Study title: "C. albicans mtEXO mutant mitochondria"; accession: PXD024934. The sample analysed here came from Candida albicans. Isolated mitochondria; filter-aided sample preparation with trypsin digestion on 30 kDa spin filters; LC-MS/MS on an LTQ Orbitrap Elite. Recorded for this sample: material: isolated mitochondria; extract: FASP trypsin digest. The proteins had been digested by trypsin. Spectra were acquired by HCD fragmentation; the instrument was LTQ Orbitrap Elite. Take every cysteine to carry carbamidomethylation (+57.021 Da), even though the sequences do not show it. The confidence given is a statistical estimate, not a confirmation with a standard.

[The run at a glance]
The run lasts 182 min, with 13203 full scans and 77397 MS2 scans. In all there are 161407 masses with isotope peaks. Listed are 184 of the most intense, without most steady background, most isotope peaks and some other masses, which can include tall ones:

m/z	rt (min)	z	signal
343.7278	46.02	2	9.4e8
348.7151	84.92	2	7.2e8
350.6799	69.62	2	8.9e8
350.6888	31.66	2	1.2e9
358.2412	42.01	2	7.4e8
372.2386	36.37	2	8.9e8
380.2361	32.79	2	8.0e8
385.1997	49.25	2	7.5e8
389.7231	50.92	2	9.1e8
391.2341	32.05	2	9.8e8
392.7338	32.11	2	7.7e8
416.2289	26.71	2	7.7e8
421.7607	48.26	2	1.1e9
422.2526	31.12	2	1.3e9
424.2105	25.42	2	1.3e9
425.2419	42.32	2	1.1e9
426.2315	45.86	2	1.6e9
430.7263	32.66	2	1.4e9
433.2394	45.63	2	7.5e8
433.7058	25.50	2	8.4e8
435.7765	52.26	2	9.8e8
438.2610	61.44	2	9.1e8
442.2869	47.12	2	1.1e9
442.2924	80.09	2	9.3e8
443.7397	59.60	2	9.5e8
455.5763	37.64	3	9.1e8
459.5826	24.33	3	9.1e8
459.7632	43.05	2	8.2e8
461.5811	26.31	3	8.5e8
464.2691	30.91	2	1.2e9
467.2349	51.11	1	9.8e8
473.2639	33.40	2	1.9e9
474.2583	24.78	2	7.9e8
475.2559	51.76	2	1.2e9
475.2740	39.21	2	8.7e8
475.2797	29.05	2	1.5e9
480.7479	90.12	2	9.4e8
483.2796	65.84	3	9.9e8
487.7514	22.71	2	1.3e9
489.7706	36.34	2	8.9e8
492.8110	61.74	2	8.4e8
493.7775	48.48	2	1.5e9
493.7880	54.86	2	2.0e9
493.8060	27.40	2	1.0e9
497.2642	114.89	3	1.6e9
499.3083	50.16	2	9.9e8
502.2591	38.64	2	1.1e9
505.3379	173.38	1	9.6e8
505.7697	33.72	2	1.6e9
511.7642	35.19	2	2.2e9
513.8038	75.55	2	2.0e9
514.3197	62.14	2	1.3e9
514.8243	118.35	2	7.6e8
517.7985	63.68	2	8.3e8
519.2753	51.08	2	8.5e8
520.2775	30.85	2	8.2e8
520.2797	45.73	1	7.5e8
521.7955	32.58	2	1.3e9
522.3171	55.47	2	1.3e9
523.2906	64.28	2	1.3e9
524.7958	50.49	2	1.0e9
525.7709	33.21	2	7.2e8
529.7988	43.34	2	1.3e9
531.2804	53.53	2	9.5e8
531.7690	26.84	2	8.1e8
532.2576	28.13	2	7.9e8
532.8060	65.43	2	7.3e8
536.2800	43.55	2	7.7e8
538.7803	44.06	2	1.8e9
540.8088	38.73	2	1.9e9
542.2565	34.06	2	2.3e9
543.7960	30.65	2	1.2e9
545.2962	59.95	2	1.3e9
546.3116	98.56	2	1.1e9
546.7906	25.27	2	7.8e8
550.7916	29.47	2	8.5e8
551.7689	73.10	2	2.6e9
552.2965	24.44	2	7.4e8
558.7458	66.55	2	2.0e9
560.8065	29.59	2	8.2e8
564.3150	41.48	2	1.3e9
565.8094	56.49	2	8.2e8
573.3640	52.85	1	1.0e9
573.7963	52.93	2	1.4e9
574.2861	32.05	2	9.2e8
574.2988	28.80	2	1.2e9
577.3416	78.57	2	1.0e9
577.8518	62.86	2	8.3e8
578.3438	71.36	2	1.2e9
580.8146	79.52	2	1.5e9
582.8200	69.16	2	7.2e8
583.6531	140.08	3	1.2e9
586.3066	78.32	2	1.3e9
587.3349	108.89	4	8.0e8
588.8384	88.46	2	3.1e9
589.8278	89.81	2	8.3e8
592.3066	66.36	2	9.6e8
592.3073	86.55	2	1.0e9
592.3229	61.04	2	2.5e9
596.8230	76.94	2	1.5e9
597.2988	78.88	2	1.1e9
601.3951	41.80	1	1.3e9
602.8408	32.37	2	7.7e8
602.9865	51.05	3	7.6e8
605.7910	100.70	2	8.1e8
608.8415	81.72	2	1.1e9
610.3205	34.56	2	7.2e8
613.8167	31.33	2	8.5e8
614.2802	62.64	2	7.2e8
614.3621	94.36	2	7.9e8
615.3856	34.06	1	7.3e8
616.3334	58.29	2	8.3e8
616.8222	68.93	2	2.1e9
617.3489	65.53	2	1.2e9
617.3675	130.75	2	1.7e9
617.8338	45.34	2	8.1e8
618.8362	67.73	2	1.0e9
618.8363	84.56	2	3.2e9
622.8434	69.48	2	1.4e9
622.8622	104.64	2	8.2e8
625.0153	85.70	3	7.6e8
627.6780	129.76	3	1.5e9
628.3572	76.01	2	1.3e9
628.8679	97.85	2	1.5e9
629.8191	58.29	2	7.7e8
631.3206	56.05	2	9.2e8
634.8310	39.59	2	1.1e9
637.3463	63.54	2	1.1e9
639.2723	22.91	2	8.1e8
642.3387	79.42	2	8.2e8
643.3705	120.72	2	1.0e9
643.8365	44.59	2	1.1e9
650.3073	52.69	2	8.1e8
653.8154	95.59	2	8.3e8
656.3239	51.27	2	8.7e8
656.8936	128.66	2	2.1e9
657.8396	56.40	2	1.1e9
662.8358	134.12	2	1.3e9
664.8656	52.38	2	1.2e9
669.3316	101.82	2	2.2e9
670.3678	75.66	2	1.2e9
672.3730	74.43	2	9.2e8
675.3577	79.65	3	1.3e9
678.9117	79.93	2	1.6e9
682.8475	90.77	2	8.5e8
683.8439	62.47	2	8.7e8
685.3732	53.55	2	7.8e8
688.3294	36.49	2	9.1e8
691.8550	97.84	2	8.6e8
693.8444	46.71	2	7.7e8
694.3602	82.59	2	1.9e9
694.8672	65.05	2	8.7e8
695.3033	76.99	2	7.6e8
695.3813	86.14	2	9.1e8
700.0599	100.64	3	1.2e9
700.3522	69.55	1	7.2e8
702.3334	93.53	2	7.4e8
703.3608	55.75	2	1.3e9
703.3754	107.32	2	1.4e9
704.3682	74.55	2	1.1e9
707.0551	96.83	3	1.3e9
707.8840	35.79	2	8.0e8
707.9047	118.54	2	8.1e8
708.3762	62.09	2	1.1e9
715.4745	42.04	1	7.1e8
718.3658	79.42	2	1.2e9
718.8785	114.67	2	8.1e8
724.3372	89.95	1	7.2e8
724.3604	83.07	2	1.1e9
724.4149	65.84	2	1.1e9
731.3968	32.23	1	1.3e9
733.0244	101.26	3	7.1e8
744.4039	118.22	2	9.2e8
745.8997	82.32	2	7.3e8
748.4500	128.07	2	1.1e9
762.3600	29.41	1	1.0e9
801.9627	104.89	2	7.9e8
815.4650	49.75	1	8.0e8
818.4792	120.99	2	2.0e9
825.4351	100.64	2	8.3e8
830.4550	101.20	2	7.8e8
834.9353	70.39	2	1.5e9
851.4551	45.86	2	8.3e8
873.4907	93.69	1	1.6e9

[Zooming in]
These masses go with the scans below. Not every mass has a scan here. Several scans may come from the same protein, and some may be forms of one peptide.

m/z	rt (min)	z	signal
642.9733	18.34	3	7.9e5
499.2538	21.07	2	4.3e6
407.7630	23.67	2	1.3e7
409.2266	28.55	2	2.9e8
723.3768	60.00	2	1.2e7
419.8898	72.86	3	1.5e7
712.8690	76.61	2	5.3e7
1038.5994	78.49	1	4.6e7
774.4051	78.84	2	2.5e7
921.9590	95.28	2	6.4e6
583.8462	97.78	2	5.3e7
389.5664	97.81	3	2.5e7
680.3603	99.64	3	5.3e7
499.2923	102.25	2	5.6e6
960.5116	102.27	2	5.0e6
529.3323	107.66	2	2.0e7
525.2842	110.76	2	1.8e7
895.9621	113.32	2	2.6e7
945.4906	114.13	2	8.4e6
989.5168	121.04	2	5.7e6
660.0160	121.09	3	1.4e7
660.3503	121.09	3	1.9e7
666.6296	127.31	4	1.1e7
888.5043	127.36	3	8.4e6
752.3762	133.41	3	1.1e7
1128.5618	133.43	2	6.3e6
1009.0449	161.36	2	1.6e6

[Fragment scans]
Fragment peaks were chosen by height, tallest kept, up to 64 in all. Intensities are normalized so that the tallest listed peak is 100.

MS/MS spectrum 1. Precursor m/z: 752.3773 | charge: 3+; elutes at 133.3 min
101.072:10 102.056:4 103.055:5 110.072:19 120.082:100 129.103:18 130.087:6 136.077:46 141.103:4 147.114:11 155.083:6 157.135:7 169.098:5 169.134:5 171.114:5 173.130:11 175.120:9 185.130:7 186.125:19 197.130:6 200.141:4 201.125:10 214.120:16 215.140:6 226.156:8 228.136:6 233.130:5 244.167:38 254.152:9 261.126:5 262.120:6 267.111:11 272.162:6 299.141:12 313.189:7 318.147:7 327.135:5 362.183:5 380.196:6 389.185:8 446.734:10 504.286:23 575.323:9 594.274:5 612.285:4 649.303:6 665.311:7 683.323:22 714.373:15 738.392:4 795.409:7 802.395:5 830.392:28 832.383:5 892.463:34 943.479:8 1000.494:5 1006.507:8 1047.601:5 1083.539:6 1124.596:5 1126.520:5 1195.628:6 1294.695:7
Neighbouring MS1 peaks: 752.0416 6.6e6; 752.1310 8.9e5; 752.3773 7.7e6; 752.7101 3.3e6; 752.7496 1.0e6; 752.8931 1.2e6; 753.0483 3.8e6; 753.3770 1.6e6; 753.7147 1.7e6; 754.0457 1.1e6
Likeliest peptide: HELMTAFLGTFNPGYAPYPK isolated at M+1
Estimated probability: 0.99
Labelled peaks: 102.056 = immonium E, 110.072 = immonium H, 120.082 = immonium F, 129.103 = y1-18, 130.087 = y1-17, 136.077 = immonium Y, 141.103 = internal AP-28, 147.114 = y1, 155.083 = internal PG, 169.098 = internal AP, 171.114 = internal LG, 226.156 = y2-18, 233.130 = internal PY-28, 244.167 = y2, 254.152 = internal LGT-18, 261.126 = internal PY, 262.120 = internal FN, 267.111 = b2, 272.162 = internal LGT, 318.147 = internal PGY, 362.183 = b3-18, 380.196 = b3, 389.185 = internal PGYA, 446.734 = y8^2, 504.286 = y4, 575.323 = y5, 594.274 = b5-18, 612.285 = b5, 649.303 = internal PGYAPY, 665.311 = b6-18, 683.323 = b6, 738.392 = y6, 795.409 = y7, 802.395 = a7, 830.392 = b7, 892.463 = y8, 943.479 = b8, 1000.494 = b9, 1006.507 = y9, 1083.539 = b10-18

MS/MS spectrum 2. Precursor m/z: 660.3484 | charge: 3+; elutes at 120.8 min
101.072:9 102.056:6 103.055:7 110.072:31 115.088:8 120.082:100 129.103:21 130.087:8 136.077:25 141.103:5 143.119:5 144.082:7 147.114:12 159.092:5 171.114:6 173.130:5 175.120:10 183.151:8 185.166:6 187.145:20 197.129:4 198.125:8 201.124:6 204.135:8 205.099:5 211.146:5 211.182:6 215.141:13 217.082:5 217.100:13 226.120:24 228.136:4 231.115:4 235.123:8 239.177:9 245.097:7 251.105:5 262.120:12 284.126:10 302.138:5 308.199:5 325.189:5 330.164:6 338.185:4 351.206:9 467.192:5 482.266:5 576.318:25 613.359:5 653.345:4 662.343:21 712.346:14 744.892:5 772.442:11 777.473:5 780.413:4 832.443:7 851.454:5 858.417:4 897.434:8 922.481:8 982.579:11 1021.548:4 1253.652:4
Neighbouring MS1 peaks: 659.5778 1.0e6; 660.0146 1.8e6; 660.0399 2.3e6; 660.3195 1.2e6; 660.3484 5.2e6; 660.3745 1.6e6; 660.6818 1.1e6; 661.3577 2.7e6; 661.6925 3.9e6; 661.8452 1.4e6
Likeliest peptide: FNSYFTVHPLPVPQFGK isolated at M+1
Estimated probability: 0.90
Labelled peaks: 101.072 = immonium Q, 110.072 = immonium H, 120.082 = immonium F, 129.103 = y1-18, 130.087 = y1-17, 136.077 = immonium Y, 147.114 = y1, 204.135 = y2, 262.120 = b2, 308.199 = internal PLP, 325.189 = internal VPQ, 338.185 = internal TVH, 351.206 = y3, 576.318 = y5, 772.442 = y7, 982.579 = y9

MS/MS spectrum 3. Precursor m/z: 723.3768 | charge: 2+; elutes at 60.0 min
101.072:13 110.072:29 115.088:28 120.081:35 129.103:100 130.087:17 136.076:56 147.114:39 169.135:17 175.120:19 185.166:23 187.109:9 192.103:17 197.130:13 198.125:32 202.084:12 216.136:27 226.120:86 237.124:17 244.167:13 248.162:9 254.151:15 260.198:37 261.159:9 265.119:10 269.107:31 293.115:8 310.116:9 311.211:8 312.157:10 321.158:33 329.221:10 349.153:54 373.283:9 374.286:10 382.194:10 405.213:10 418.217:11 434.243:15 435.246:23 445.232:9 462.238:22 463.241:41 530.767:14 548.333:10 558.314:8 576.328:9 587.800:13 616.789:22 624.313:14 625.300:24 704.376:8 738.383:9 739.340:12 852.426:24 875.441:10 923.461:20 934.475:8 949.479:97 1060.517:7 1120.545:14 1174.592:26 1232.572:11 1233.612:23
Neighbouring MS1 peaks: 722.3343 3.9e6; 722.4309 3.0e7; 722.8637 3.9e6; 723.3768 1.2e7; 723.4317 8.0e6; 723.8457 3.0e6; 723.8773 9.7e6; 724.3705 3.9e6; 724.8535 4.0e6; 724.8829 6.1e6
Likeliest peptide: GTIPQPNIGYGSNK
Estimated probability: 0.99
Labelled peaks: 101.072 = immonium Q, 129.103 = y1-18, 130.087 = y1-17, 136.076 = immonium Y, 147.114 = y1, 244.167 = a3, 254.151 = b3-18, 261.159 = y2, 405.213 = y4, 587.800 = y11^2, 625.300 = y6, 738.383 = y7, 852.426 = y8, 949.479 = y9, 1060.517 = y10-17, 1174.592 = y11

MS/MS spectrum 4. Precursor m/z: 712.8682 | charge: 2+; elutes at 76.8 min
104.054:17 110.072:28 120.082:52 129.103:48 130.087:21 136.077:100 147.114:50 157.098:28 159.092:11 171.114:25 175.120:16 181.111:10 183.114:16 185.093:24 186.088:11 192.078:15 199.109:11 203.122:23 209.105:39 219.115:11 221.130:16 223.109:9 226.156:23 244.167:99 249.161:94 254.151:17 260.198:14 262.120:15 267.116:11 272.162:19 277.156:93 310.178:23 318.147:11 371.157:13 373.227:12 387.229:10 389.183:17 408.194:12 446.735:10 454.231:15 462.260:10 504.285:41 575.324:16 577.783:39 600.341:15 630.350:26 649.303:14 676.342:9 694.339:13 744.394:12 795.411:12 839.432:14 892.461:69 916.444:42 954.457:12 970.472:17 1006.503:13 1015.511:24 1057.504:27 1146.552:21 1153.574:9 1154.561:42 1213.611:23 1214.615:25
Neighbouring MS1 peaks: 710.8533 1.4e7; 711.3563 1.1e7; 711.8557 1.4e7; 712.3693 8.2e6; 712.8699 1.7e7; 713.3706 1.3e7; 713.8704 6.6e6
Likeliest peptide: LGTFNPGYAPYPK
Estimated probability: 0.99
Labelled peaks: 120.082 = immonium F, 129.103 = y1-18, 130.087 = y1-17, 136.077 = immonium Y, 147.114 = y1, 171.114 = b2, 226.156 = y2-18, 244.167 = y2, 254.151 = b3-18, 272.162 = b3, 318.147 = internal PGY, 389.183 = internal PGYA, 446.735 = y8^2, 504.285 = y4, 575.324 = y5, 649.303 = internal PGYAPY, 795.411 = y7, 892.461 = y8, 1006.503 = y9, 1153.574 = y10

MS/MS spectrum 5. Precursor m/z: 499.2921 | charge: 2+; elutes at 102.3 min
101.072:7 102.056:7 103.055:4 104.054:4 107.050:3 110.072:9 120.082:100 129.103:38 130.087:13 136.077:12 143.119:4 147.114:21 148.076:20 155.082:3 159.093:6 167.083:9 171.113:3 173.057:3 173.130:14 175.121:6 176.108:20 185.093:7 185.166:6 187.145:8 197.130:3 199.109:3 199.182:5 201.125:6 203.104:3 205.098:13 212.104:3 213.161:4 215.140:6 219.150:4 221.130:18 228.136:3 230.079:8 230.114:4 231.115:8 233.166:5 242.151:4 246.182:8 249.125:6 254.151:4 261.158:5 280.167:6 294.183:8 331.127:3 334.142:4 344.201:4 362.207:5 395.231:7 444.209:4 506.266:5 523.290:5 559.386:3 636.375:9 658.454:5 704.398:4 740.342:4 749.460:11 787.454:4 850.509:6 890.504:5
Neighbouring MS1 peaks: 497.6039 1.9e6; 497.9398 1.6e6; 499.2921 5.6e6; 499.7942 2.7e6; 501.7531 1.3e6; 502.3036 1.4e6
Likeliest peptide: FTLLQTFK
Estimated probability: 0.99
Labelled peaks: 101.072 = immonium Q, 120.082 = immonium F, 129.103 = y1-18, 130.087 = y1-17, 147.114 = y1, 187.145 = internal TL-28, 197.130 = internal TL-18, 212.104 = internal QT-18, 215.140 = internal TL, 221.130 = a2, 230.114 = internal QT, 231.115 = b2-18, 242.151 = internal LQ, 249.125 = b2, 294.183 = y2, 344.201 = b3-18, 362.207 = b3, 395.231 = y3, 506.266 = y4-17, 523.290 = y4, 636.375 = y5, 704.398 = b6, 749.460 = y6, 850.509 = y7

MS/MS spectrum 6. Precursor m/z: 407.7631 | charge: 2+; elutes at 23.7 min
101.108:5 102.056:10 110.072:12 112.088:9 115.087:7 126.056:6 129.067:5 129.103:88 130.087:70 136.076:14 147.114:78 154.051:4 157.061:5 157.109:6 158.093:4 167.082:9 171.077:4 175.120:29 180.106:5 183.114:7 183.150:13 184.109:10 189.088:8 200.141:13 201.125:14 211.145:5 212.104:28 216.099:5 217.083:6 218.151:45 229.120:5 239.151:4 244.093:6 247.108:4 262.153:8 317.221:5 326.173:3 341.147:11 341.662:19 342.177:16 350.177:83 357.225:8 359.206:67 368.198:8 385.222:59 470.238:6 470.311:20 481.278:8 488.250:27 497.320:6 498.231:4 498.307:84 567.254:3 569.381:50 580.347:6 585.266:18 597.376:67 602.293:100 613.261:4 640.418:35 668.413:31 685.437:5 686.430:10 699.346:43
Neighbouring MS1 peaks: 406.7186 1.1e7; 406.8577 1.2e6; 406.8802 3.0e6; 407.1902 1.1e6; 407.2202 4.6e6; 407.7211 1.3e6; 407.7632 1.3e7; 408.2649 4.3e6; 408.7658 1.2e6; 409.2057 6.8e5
Likeliest peptide: RVEIVAK
Estimated probability: 0.99
Labelled peaks: 101.108 = immonium K, 102.056 = immonium E, 112.088 = immonium R-17, 129.103 = y1-18, 130.087 = y1-17, 147.114 = y1, 200.141 = y2-18, 201.125 = y2-17, 218.151 = y2, 239.151 = b2-17, 317.221 = y3, 357.225 = a3, 368.198 = b3-17, 385.222 = b3, 470.311 = a4, 481.278 = b4-17, 498.307 = b4, 569.381 = a5, 580.347 = b5-17, 597.376 = b5, 640.418 = a6, 668.413 = b6
Probably co-isolated: LPNEPSR (2+, m/z 406.72): 175.120 = y1, 211.145 = b2, 262.153 = y2, 359.206 = y3, 488.250 = y4, 602.293 = y5, 699.346 = y6

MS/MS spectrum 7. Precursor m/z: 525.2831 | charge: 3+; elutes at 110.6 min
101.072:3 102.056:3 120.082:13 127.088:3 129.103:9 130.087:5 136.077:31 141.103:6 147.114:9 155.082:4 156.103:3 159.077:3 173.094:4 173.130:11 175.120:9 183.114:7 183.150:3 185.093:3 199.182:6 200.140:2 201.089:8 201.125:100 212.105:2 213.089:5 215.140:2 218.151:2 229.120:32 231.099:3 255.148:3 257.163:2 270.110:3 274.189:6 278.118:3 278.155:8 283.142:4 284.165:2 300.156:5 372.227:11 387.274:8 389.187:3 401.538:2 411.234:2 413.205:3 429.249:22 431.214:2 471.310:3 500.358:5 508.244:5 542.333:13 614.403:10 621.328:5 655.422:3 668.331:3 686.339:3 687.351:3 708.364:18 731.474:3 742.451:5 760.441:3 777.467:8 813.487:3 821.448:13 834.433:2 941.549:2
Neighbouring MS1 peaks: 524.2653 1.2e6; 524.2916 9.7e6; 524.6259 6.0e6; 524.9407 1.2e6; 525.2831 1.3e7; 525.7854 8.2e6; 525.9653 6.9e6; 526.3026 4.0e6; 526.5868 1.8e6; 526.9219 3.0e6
Likeliest peptide: not identified
Part of the spectrum fits: DLAEVTGAASLIGPGAK (3+, m/z 523.96): 147.114 = y1, 218.151 = y2, 229.120 = b2, 300.156 = b3, 372.227 = y4, 429.249 = y5, 542.333 = y6, 686.339 = b7, 813.487 = y9

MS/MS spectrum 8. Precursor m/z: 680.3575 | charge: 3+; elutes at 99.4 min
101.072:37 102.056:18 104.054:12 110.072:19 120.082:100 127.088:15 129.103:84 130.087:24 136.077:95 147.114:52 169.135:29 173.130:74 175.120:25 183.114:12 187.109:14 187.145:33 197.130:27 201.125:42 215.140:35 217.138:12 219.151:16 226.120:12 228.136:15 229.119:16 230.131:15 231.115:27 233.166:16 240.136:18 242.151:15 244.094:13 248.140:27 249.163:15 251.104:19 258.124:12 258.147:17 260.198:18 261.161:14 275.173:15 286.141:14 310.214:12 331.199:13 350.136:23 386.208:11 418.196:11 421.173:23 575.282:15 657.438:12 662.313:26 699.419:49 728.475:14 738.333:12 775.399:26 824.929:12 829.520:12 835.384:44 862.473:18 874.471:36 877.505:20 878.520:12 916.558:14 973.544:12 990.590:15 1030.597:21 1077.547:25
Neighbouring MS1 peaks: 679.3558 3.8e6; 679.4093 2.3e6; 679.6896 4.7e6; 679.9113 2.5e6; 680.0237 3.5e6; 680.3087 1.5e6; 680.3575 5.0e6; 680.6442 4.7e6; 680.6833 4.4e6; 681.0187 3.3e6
Likeliest peptide: QFISLQDKPEGMFIQQK isolated at M+2
Estimated probability: 0.60
Lower-ranked matches: other 0.40
Labelled peaks: 101.072 = a1, 102.056 = immonium E, 104.054 = immonium M, 120.082 = immonium F, 129.103 = y1-18, 130.087 = y1-17, 147.114 = y1, 248.140 = a2, 258.124 = b2-18, 258.147 = y2-17, 275.173 = y2, 386.208 = y3-17, 824.929 = y14^2, 1077.547 = y9

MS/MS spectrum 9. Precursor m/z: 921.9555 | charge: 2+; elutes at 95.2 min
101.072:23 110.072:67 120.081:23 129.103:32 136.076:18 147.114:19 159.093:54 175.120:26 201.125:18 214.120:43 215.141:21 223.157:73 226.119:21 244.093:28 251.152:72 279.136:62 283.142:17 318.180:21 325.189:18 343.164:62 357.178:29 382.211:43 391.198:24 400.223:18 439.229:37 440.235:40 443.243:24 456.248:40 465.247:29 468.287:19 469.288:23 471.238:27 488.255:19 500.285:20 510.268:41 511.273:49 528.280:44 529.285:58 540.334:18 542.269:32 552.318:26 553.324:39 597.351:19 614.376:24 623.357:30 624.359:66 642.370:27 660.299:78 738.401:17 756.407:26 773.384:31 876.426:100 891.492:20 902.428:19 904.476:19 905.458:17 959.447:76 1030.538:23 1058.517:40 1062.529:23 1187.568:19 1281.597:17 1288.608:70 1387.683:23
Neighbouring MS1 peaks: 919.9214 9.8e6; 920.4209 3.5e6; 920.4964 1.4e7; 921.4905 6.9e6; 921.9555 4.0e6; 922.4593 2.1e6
Likeliest peptide: VNELVTEVGELPGDESR
Estimated probability: 0.90
Labelled peaks: 175.120 = y1, 214.120 = b2, 343.164 = b3, 357.178 = internal NEL, 391.198 = y3, 456.248 = b4, 660.299 = y6, 773.384 = y7, 902.428 = y8, 959.447 = y9, 1058.517 = y10, 1187.568 = y11, 1288.608 = y12, 1387.683 = y13

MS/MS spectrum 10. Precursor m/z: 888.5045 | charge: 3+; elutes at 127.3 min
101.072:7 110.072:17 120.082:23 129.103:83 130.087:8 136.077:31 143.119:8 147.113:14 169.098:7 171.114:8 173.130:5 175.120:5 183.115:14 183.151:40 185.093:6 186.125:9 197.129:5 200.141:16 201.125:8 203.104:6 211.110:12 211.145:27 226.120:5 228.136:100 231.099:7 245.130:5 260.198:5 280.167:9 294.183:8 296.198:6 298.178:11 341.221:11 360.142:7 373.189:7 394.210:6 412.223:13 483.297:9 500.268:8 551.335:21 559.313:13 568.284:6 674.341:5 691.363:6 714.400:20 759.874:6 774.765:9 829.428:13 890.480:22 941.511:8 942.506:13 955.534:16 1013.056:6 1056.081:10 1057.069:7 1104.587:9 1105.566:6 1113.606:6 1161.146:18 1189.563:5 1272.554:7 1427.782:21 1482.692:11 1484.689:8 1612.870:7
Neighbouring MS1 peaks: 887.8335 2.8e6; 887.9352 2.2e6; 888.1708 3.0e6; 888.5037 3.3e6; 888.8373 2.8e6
Likeliest peptide: INLPISNPSIGKPFQLIDYPGHLK isolated at M+2
Estimated probability: 0.99
Labelled peaks: 101.072 = immonium Q, 110.072 = immonium H, 120.082 = immonium F, 129.103 = y1-18, 130.087 = y1-17, 136.077 = immonium Y, 143.119 = internal IG-28, 147.113 = y1, 171.114 = internal IG, 173.130 = internal IS-28, 183.115 = internal IS-18, 183.151 = internal LP-28, 185.093 = internal PS, 186.125 = internal GK, 200.141 = a2, 201.125 = internal IS, 211.110 = b2-17, 211.145 = internal LP, 228.136 = b2, 245.130 = internal PF, 260.198 = y2, 280.167 = internal PIS-18, 298.178 = internal PIS, 341.221 = b3, 373.189 = internal PFQ, 412.223 = internal PISN, 483.297 = internal PSIGK, 551.335 = y5, 714.400 = y6, 829.428 = y7, 942.506 = y8, 955.534 = y17^2, 1056.081 = b19^2, 1161.146 = y21^2, 1427.782 = y12, 1612.870 = y14

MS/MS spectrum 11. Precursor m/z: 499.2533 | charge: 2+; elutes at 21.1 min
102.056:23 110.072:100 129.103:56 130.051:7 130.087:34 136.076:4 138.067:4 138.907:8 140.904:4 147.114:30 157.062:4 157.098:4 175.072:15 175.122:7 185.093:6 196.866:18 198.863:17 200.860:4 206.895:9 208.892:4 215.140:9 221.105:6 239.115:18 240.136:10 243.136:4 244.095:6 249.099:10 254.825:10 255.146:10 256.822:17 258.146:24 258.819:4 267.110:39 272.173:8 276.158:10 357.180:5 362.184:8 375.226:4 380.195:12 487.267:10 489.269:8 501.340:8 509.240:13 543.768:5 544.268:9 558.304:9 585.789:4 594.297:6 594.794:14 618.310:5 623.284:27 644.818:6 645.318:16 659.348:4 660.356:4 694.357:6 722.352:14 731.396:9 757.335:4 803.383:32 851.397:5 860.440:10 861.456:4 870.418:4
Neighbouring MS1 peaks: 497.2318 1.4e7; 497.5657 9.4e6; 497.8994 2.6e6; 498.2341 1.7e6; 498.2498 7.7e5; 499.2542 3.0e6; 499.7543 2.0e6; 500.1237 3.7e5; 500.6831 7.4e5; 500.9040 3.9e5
Likeliest peptide: HEIENVEK
Estimated probability: 0.99
Labelled peaks: 102.056 = immonium E, 110.072 = immonium H, 129.103 = y1-18, 130.087 = y1-17, 147.114 = y1, 215.140 = internal EI-28, 239.115 = a2, 243.136 = internal EI, 244.095 = internal EN, 249.099 = b2-18, 258.146 = y2-18, 267.110 = b2, 276.158 = y2, 357.180 = internal IEN, 362.184 = b3-18, 375.226 = y3, 380.195 = b3, 489.269 = y4, 509.240 = b4, 618.310 = y5, 623.284 = b5, 694.357 = a6, 722.352 = b6, 731.396 = y6, 851.397 = b7, 860.440 = y7

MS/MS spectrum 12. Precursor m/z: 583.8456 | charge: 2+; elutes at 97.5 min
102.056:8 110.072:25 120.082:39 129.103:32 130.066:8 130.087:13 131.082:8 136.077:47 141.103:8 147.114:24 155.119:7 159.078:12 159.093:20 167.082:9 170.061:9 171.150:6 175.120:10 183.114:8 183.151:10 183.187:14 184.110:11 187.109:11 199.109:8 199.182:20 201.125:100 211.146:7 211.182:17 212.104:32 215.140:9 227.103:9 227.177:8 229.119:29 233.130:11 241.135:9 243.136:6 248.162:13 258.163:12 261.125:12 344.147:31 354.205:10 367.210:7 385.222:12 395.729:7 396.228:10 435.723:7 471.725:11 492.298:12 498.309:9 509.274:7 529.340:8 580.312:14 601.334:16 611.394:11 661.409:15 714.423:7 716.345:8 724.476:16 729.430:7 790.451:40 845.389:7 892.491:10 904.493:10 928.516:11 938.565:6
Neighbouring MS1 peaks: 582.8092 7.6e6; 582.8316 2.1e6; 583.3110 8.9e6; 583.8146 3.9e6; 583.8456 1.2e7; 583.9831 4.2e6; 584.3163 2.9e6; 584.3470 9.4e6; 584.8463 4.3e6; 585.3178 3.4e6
Likeliest peptide: DLDVLLLHTK
Estimated probability: 0.99
Labelled peaks: 110.072 = immonium H, 129.103 = y1-18, 130.087 = y1-17, 147.114 = y1, 201.125 = a2, 229.119 = b2, 248.162 = y2, 344.147 = b3, 367.210 = y3-18, 385.222 = y3, 498.309 = y4, 611.394 = y5, 724.476 = y6, 938.565 = y8
Probably co-isolated: YPNPLANFTK (2+, m/z 582.81): 261.125 = b2, 509.274 = y4, 580.312 = y5, 790.451 = y7, 904.493 = y8

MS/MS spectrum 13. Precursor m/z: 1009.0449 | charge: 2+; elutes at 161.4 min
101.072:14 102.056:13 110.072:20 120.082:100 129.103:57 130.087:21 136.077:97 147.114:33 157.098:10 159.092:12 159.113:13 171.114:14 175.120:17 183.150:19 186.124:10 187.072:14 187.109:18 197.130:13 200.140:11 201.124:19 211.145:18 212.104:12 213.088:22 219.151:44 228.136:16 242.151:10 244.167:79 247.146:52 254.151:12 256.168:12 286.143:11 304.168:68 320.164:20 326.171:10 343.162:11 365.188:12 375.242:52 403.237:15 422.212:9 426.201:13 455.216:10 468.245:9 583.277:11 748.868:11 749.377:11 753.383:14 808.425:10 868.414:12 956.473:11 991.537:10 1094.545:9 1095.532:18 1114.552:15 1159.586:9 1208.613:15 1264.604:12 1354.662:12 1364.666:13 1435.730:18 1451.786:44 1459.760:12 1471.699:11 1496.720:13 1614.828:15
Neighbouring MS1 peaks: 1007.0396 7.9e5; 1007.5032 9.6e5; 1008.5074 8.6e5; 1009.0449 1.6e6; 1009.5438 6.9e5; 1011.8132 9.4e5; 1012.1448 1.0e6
Likeliest peptide: FVGVYPDIEQGIDNLIPK
Estimated probability: 0.70
Lower-ranked matches: other 0.30
Labelled peaks: 101.072 = immonium Q, 102.056 = immonium E, 120.082 = immonium F, 129.103 = y1-18, 130.087 = y1-17, 136.077 = immonium Y, 147.114 = y1, 157.098 = internal VG, 171.114 = internal GI, 183.150 = internal IP-28, 200.140 = internal NL-28, 211.145 = internal IP, 213.088 = internal PD, 219.151 = a2, 228.136 = internal NL, 244.167 = y2, 247.146 = b2, 256.168 = internal VGV, 286.143 = internal GID, 304.168 = b3, 320.164 = internal GVY, 326.171 = internal PDI, 343.162 = internal IDN, 375.242 = a4, 403.237 = b4, 455.216 = internal PDIE, 583.277 = internal PDIEQ, 1451.786 = y13

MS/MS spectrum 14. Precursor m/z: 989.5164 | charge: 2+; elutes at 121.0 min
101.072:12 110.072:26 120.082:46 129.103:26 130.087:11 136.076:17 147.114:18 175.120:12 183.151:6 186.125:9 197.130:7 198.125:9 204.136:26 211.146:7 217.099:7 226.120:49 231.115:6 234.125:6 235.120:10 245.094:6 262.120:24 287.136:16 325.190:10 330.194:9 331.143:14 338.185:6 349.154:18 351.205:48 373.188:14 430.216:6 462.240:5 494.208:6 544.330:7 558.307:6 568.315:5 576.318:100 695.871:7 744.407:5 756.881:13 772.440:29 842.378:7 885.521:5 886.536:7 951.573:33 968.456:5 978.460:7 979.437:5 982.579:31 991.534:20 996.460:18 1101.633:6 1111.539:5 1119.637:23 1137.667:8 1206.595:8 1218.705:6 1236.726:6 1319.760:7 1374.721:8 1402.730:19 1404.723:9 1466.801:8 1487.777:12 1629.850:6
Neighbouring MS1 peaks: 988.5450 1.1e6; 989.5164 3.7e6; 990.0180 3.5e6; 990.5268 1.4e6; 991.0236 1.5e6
Likeliest peptide: FNSYFTVHPLPVPQFGK
Estimated probability: 0.99
Labelled peaks: 101.072 = immonium Q, 110.072 = immonium H, 120.082 = immonium F, 129.103 = y1-18, 130.087 = y1-17, 136.076 = immonium Y, 147.114 = y1, 183.151 = internal PL-28, 186.125 = y2-18, 197.130 = internal PV, 198.125 = internal PQ-28, 204.136 = y2, 211.146 = internal PL, 226.120 = internal PQ, 234.125 = a2, 235.120 = internal HP, 245.094 = b2-17, 262.120 = b2, 325.190 = internal VPQ, 331.143 = b3-18, 338.185 = internal TVH, 349.154 = b3, 351.205 = y3, 373.188 = internal PQF, 462.240 = y4-17, 494.208 = b4-18, 576.318 = y5, 772.440 = y7, 842.378 = b7-17, 885.521 = y8, 978.460 = b8-18, 979.437 = b8-17, 982.579 = y9, 996.460 = b8, 1119.637 = y10, 1206.595 = b10, 1218.705 = y11, 1319.760 = y12, 1374.721 = a12, 1402.730 = b12

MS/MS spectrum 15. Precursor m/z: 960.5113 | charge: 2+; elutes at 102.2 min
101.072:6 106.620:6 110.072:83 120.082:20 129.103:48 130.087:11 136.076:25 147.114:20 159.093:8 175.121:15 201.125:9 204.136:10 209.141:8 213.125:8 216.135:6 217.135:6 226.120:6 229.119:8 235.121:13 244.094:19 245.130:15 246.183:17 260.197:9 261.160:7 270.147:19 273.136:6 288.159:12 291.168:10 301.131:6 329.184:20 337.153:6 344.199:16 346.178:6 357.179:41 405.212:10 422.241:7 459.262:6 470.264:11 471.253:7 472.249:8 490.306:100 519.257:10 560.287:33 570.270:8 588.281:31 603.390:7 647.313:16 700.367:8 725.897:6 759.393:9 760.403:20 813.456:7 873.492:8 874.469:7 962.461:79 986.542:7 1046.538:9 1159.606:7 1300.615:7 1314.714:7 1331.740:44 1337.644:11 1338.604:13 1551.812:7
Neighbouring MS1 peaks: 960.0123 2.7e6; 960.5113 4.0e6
Likeliest peptide: SSLYHPTFLILGANNSGK isolated at M+1
Estimated probability: 0.99
Labelled peaks: 110.072 = immonium H, 120.082 = immonium F, 129.103 = y1-18, 130.087 = y1-17, 136.076 = immonium Y, 147.114 = y1, 204.136 = y2, 270.147 = b3-18, 288.159 = b3, 291.168 = y3, 346.178 = internal PTF, 405.212 = y4, 459.262 = internal PTFL, 519.257 = y5, 560.287 = a5, 570.270 = b5-18, 588.281 = b5, 647.313 = y7, 725.897 = y14-18^2, 760.403 = y8, 873.492 = y9, 1046.538 = b9, 1159.606 = b10, 1314.714 = y13-17, 1331.740 = y13

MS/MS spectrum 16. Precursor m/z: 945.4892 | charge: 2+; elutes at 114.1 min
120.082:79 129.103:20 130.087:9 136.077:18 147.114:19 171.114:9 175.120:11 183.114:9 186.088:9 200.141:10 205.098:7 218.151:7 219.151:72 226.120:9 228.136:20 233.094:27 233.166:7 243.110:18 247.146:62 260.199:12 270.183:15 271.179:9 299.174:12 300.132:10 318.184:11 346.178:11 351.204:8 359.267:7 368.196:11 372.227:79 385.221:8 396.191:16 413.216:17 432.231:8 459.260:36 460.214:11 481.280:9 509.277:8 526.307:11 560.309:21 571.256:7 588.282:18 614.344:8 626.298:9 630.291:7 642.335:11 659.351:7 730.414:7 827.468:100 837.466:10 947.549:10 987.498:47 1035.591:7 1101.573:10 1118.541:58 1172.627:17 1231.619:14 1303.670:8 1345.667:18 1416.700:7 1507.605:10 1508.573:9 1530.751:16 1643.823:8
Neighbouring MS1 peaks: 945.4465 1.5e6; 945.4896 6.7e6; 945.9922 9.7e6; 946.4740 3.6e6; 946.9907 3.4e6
Likeliest peptide: FVLGGANIMCPGLTSPGAK
Estimated probability: 0.99
Labelled peaks: 120.082 = immonium F, 129.103 = y1-18, 130.087 = y1-17, 147.114 = y1, 171.114 = internal LG, 186.088 = internal AN, 200.141 = y2-18, 218.151 = y2, 219.151 = a2, 226.120 = internal PGA, 228.136 = internal NI, 243.110 = internal GAN, 247.146 = b2, 270.183 = internal VLG, 299.174 = internal ANI, 300.132 = internal GGAN, 372.227 = y4, 459.260 = y5, 560.309 = y6, 642.335 = b7-17, 659.351 = b7, 730.414 = y8, 827.468 = y9, 987.498 = y10, 1118.541 = y11, 1231.619 = y12, 1345.667 = y13, 1416.700 = y14, 1530.751 = y16, 1643.823 = y17

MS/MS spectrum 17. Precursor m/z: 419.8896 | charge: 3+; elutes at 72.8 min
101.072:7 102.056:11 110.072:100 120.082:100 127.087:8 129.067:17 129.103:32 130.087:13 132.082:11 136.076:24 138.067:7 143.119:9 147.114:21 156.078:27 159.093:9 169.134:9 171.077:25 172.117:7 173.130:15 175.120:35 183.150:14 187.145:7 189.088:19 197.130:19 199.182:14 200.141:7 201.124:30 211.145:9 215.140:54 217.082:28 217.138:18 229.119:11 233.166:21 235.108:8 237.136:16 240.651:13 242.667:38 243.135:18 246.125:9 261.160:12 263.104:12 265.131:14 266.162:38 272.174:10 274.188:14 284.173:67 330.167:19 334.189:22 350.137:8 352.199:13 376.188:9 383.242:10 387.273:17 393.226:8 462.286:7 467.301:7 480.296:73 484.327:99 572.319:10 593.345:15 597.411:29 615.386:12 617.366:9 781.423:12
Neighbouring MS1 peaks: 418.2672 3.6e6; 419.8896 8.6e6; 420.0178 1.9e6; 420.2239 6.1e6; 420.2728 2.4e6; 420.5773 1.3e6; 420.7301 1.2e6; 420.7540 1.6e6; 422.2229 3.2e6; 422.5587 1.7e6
Likeliest peptide: TDLFDSVPVHK
Estimated probability: 0.99
Labelled peaks: 110.072 = immonium H, 120.082 = immonium F, 129.103 = y1-18, 130.087 = y1-17, 147.114 = y1, 189.088 = a2, 217.082 = b2, 240.651 = y4^2, 266.162 = y2-18, 284.173 = y2, 330.167 = b3, 334.189 = internal PVH, 350.137 = internal FDS, 376.188 = internal DLF, 383.242 = y3, 462.286 = y4-18, 480.296 = y4, 781.423 = y7

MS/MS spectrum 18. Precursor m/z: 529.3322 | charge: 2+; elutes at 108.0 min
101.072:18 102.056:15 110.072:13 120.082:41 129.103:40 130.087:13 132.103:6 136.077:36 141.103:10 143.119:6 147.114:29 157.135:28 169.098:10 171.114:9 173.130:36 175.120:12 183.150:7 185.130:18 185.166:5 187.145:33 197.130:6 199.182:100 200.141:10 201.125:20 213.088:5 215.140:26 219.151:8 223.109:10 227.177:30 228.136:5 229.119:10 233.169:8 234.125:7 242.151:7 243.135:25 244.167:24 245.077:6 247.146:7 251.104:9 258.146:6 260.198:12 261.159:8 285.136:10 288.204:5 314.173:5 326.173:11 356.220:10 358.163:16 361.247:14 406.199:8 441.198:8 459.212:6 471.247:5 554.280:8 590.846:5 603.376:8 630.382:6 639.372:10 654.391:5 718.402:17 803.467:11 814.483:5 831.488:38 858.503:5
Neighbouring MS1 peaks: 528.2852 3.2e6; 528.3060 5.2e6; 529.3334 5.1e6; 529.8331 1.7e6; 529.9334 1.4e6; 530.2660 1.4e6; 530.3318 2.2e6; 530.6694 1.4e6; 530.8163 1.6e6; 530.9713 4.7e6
Likeliest peptide: LIIDEITLK
Estimated probability: 0.99
Labelled peaks: 102.056 = immonium E, 129.103 = y1-18, 130.087 = y1-17, 147.114 = y1, 199.182 = a2, 227.177 = b2, 260.198 = y2, 358.163 = internal IDE, 361.247 = y3, 459.212 = internal DEIT, 471.247 = internal IIDE, 603.376 = y5, 718.402 = y6, 831.488 = y7

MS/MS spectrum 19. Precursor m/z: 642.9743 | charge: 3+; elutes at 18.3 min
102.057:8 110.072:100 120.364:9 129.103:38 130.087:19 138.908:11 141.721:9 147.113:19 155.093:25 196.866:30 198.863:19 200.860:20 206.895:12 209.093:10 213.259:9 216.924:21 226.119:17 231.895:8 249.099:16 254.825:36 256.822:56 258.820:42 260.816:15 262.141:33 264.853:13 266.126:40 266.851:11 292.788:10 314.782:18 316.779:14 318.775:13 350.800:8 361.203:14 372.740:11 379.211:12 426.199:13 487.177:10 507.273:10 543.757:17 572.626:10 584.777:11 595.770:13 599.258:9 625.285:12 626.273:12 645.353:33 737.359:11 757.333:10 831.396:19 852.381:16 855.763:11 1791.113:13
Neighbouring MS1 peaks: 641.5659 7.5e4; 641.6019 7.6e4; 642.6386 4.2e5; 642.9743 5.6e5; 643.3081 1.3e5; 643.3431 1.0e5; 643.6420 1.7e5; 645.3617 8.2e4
Likeliest peptide: HQIQTEDKDNQNNVDK isolated at M+1
Estimated probability: 0.95
Labelled peaks: 102.057 = immonium E, 110.072 = immonium H, 129.103 = y1-18, 130.087 = y1-17, 147.113 = y1, 249.099 = b2-17, 262.141 = y2, 266.126 = b2, 361.203 = y3, 379.211 = b3, 507.273 = b4, 737.359 = b6, 831.396 = y7, 852.381 = b7

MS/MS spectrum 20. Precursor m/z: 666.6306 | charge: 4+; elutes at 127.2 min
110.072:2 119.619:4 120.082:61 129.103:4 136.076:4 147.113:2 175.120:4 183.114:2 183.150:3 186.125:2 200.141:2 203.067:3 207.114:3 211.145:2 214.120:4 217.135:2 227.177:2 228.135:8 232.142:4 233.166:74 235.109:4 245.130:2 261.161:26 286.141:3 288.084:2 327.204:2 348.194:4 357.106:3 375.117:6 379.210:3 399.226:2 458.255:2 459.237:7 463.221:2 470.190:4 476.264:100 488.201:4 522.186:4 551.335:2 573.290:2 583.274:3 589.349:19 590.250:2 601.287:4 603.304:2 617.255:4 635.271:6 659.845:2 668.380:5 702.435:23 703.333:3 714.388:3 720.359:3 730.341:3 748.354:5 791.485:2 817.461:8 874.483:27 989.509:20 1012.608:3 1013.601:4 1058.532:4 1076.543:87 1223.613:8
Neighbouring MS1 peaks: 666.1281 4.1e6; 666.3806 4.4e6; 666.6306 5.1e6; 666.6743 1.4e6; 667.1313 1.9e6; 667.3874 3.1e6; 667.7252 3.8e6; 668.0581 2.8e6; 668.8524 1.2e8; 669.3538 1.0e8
Likeliest peptide: none found

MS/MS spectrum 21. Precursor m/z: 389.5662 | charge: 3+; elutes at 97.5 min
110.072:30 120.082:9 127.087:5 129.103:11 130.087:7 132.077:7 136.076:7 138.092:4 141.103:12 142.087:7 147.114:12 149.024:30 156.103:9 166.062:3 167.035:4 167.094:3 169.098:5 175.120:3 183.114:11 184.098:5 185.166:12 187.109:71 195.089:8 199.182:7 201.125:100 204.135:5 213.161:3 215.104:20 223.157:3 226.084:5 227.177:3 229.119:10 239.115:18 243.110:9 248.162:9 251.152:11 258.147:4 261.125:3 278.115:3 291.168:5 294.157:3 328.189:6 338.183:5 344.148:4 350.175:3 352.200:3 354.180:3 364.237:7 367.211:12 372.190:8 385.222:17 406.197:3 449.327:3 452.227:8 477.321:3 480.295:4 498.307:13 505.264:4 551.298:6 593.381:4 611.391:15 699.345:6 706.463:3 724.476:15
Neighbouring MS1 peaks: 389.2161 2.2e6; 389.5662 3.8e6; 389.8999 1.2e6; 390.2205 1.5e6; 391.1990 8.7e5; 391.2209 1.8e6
Same neutral mass as scan 12, at another charge and at about the same time. The peaks in common include that scan's b2, b3, y1, y2, y3, y4, y5 and y6.
Likeliest peptide: DLDVLLLHTK
Estimated probability: 0.99
Labelled peaks: 110.072 = immonium H, 129.103 = y1-18, 130.087 = y1-17, 147.114 = y1, 201.125 = a2, 229.119 = b2, 248.162 = y2, 328.189 = internal LDV, 344.148 = b3, 352.200 = internal LHT, 364.237 = internal LLH, 367.211 = y3-18, 385.222 = y3, 477.321 = internal LLLH, 480.295 = y4-18, 498.307 = y4, 593.381 = y5-18, 611.391 = y5, 706.463 = y6-18, 724.476 = y6

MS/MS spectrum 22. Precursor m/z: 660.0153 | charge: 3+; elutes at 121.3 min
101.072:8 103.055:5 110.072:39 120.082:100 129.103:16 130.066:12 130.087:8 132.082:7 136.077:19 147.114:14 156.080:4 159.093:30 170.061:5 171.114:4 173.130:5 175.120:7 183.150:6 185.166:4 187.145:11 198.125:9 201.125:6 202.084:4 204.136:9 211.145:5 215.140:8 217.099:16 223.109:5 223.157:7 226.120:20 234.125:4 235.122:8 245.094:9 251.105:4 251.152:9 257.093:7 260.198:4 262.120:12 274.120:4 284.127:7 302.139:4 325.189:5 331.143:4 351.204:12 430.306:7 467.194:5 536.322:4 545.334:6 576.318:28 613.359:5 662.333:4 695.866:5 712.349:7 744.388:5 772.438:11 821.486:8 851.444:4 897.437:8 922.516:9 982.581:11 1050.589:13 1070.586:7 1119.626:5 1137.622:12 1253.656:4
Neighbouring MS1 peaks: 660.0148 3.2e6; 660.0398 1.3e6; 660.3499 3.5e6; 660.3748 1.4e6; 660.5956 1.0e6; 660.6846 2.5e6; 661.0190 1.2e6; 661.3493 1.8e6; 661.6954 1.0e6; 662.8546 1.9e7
The same neutral mass as scan 14, at another charge and at about the same time. The peaks in common include that scan's b2, y1, y2, y3, y5, y7 and y9.
Likeliest peptide: FNSYFTVHPLPVPQFGK
Estimated probability: 0.99
Labelled peaks: 101.072 = immonium Q, 110.072 = immonium H, 120.082 = immonium F, 129.103 = y1-18, 130.087 = y1-17, 136.077 = immonium Y, 147.114 = y1, 173.130 = internal TV-28, 183.150 = internal PL-28, 198.125 = internal PQ-28, 201.125 = internal TV, 202.084 = internal NS, 204.136 = y2, 211.145 = internal PL, 223.109 = internal SY-28, 226.120 = internal PQ, 234.125 = a2, 235.122 = internal HP, 245.094 = b2-17, 251.105 = internal SY, 262.120 = b2, 325.189 = internal VPQ, 331.143 = b3-18, 351.204 = y3, 576.318 = y5, 772.438 = y7, 982.581 = y9

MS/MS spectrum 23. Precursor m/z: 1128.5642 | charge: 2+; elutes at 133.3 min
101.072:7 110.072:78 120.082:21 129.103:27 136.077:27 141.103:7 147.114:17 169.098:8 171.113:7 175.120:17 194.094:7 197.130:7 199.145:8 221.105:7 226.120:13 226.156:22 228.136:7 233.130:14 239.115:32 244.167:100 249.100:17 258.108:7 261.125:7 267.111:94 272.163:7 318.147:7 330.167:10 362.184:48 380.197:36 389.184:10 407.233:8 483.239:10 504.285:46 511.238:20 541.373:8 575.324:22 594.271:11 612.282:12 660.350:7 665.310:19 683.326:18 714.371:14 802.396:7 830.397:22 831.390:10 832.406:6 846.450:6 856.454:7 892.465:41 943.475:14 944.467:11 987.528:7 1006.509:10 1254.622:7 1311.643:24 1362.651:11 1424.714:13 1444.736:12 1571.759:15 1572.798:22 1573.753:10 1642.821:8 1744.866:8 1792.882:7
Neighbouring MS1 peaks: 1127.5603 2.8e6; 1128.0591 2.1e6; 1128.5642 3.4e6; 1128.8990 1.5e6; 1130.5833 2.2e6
Likeliest peptide: HELMTAFLGTFNPGYAPYPK isolated at M+2
Estimated probability: 0.99
Labelled peaks: 110.072 = immonium H, 120.082 = immonium F, 129.103 = y1-18, 136.077 = immonium Y, 141.103 = internal AP-28, 147.114 = y1, 169.098 = internal AP, 171.113 = internal LG, 226.156 = y2-18, 233.130 = internal PY-28, 239.115 = a2, 244.167 = y2, 249.100 = b2-18, 261.125 = internal PY, 267.111 = b2, 272.163 = internal LGT, 318.147 = internal PGY, 362.184 = b3-18, 380.197 = b3, 389.184 = internal PGYA, 407.233 = y3, 483.239 = a4, 504.285 = y4, 511.238 = b4, 575.324 = y5, 594.271 = b5-18, 612.282 = b5, 665.310 = b6-18, 683.326 = b6, 802.396 = a7, 830.397 = b7, 831.390 = b15-18^2, 892.465 = y8, 943.475 = b8, 1006.509 = y9, 1254.622 = y11, 1311.643 = y12, 1362.651 = b12, 1424.714 = y13, 1642.821 = y15

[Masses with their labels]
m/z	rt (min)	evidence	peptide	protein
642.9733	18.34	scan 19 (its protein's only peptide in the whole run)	HQIQTEDKDNQNNVDK isolated at M+1	UTP4 (rests on one peptide)
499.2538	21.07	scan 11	HEIENVEK	Signal recognition particle receptor subunit beta (Q59N43)
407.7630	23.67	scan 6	RVEIVAK	RPL32
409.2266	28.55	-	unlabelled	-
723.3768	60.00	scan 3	GTIPQPNIGYGSNK	RPL32
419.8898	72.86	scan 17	TDLFDSVPVHK	Signal recognition particle receptor subunit beta (Q59N43)
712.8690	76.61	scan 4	LGTFNPGYAPYPK	FRP6
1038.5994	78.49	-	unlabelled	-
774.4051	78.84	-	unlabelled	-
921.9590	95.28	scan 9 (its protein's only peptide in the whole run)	VNELVTEVGELPGDESR	CLC1 (rests on one peptide)
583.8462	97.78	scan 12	DLDVLLLHTK	RPL32
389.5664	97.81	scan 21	DLDVLLLHTK	RPL32
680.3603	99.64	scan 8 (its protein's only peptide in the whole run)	QFISLQDKPEGMFIQQK isolated at M+2 (uncertain)	UTP4, if the peptide is right (rests on one peptide)
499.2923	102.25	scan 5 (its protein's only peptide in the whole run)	FTLLQTFK	UTP4 (rests on one peptide)
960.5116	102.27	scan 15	SSLYHPTFLILGANNSGK isolated at M+1	Signal recognition particle receptor subunit beta (Q59N43)
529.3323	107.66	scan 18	LIIDEITLK	Signal recognition particle receptor subunit beta (Q59N43)
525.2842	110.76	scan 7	unlabelled	-
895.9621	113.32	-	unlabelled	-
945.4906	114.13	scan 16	FVLGGANIMCPGLTSPGAK	Translation machinery-associated protein 20 (Q5A199)
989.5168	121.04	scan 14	FNSYFTVHPLPVPQFGK	FRP6
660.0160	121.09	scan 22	FNSYFTVHPLPVPQFGK	FRP6
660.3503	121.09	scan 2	FNSYFTVHPLPVPQFGK isolated at M+1	FRP6
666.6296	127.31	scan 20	unlabelled	-
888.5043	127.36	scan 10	INLPISNPSIGKPFQLIDYPGHLK isolated at M+2	Signal recognition particle receptor subunit beta (Q59N43)
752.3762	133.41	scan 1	HELMTAFLGTFNPGYAPYPK isolated at M+1	FRP6
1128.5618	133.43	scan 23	HELMTAFLGTFNPGYAPYPK isolated at M+2	FRP6
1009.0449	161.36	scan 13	FVGVYPDIEQGIDNLIPK (uncertain)	Translation machinery-associated protein 20 (Q5A199), if the peptide is right

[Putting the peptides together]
- Scans 1, 2, 4, 14, 22 and 23: 3 peptides of Frp6p (FRP6, Q5A4K0). These scans cover residues 47-66 and 245-261 of its 263 residues.
- Scans 3, 6, 12 and 21: 3 peptides of Large ribosomal subunit protein eL32 (RPL32, A0A1D8PPN6). These scans cover residues 49-62, 82-91 and 106-112 of its 131 residues.
- Scans 5 and 19: 2 peptides of Utp4p (UTP4, A0A1D8PJD3). These scans cover residues 241-248 and 679-694 of its 743 residues. Scan 8 may belong here too.
- Scans 10, 11, 15, 17 and 18: 5 peptides of Signal recognition particle receptor subunit beta (CAALFM_CR07660CA, Q59N43). These scans cover residues 41-58, 97-120, 128-136, 188-198 and 213-220 of its 305 residues.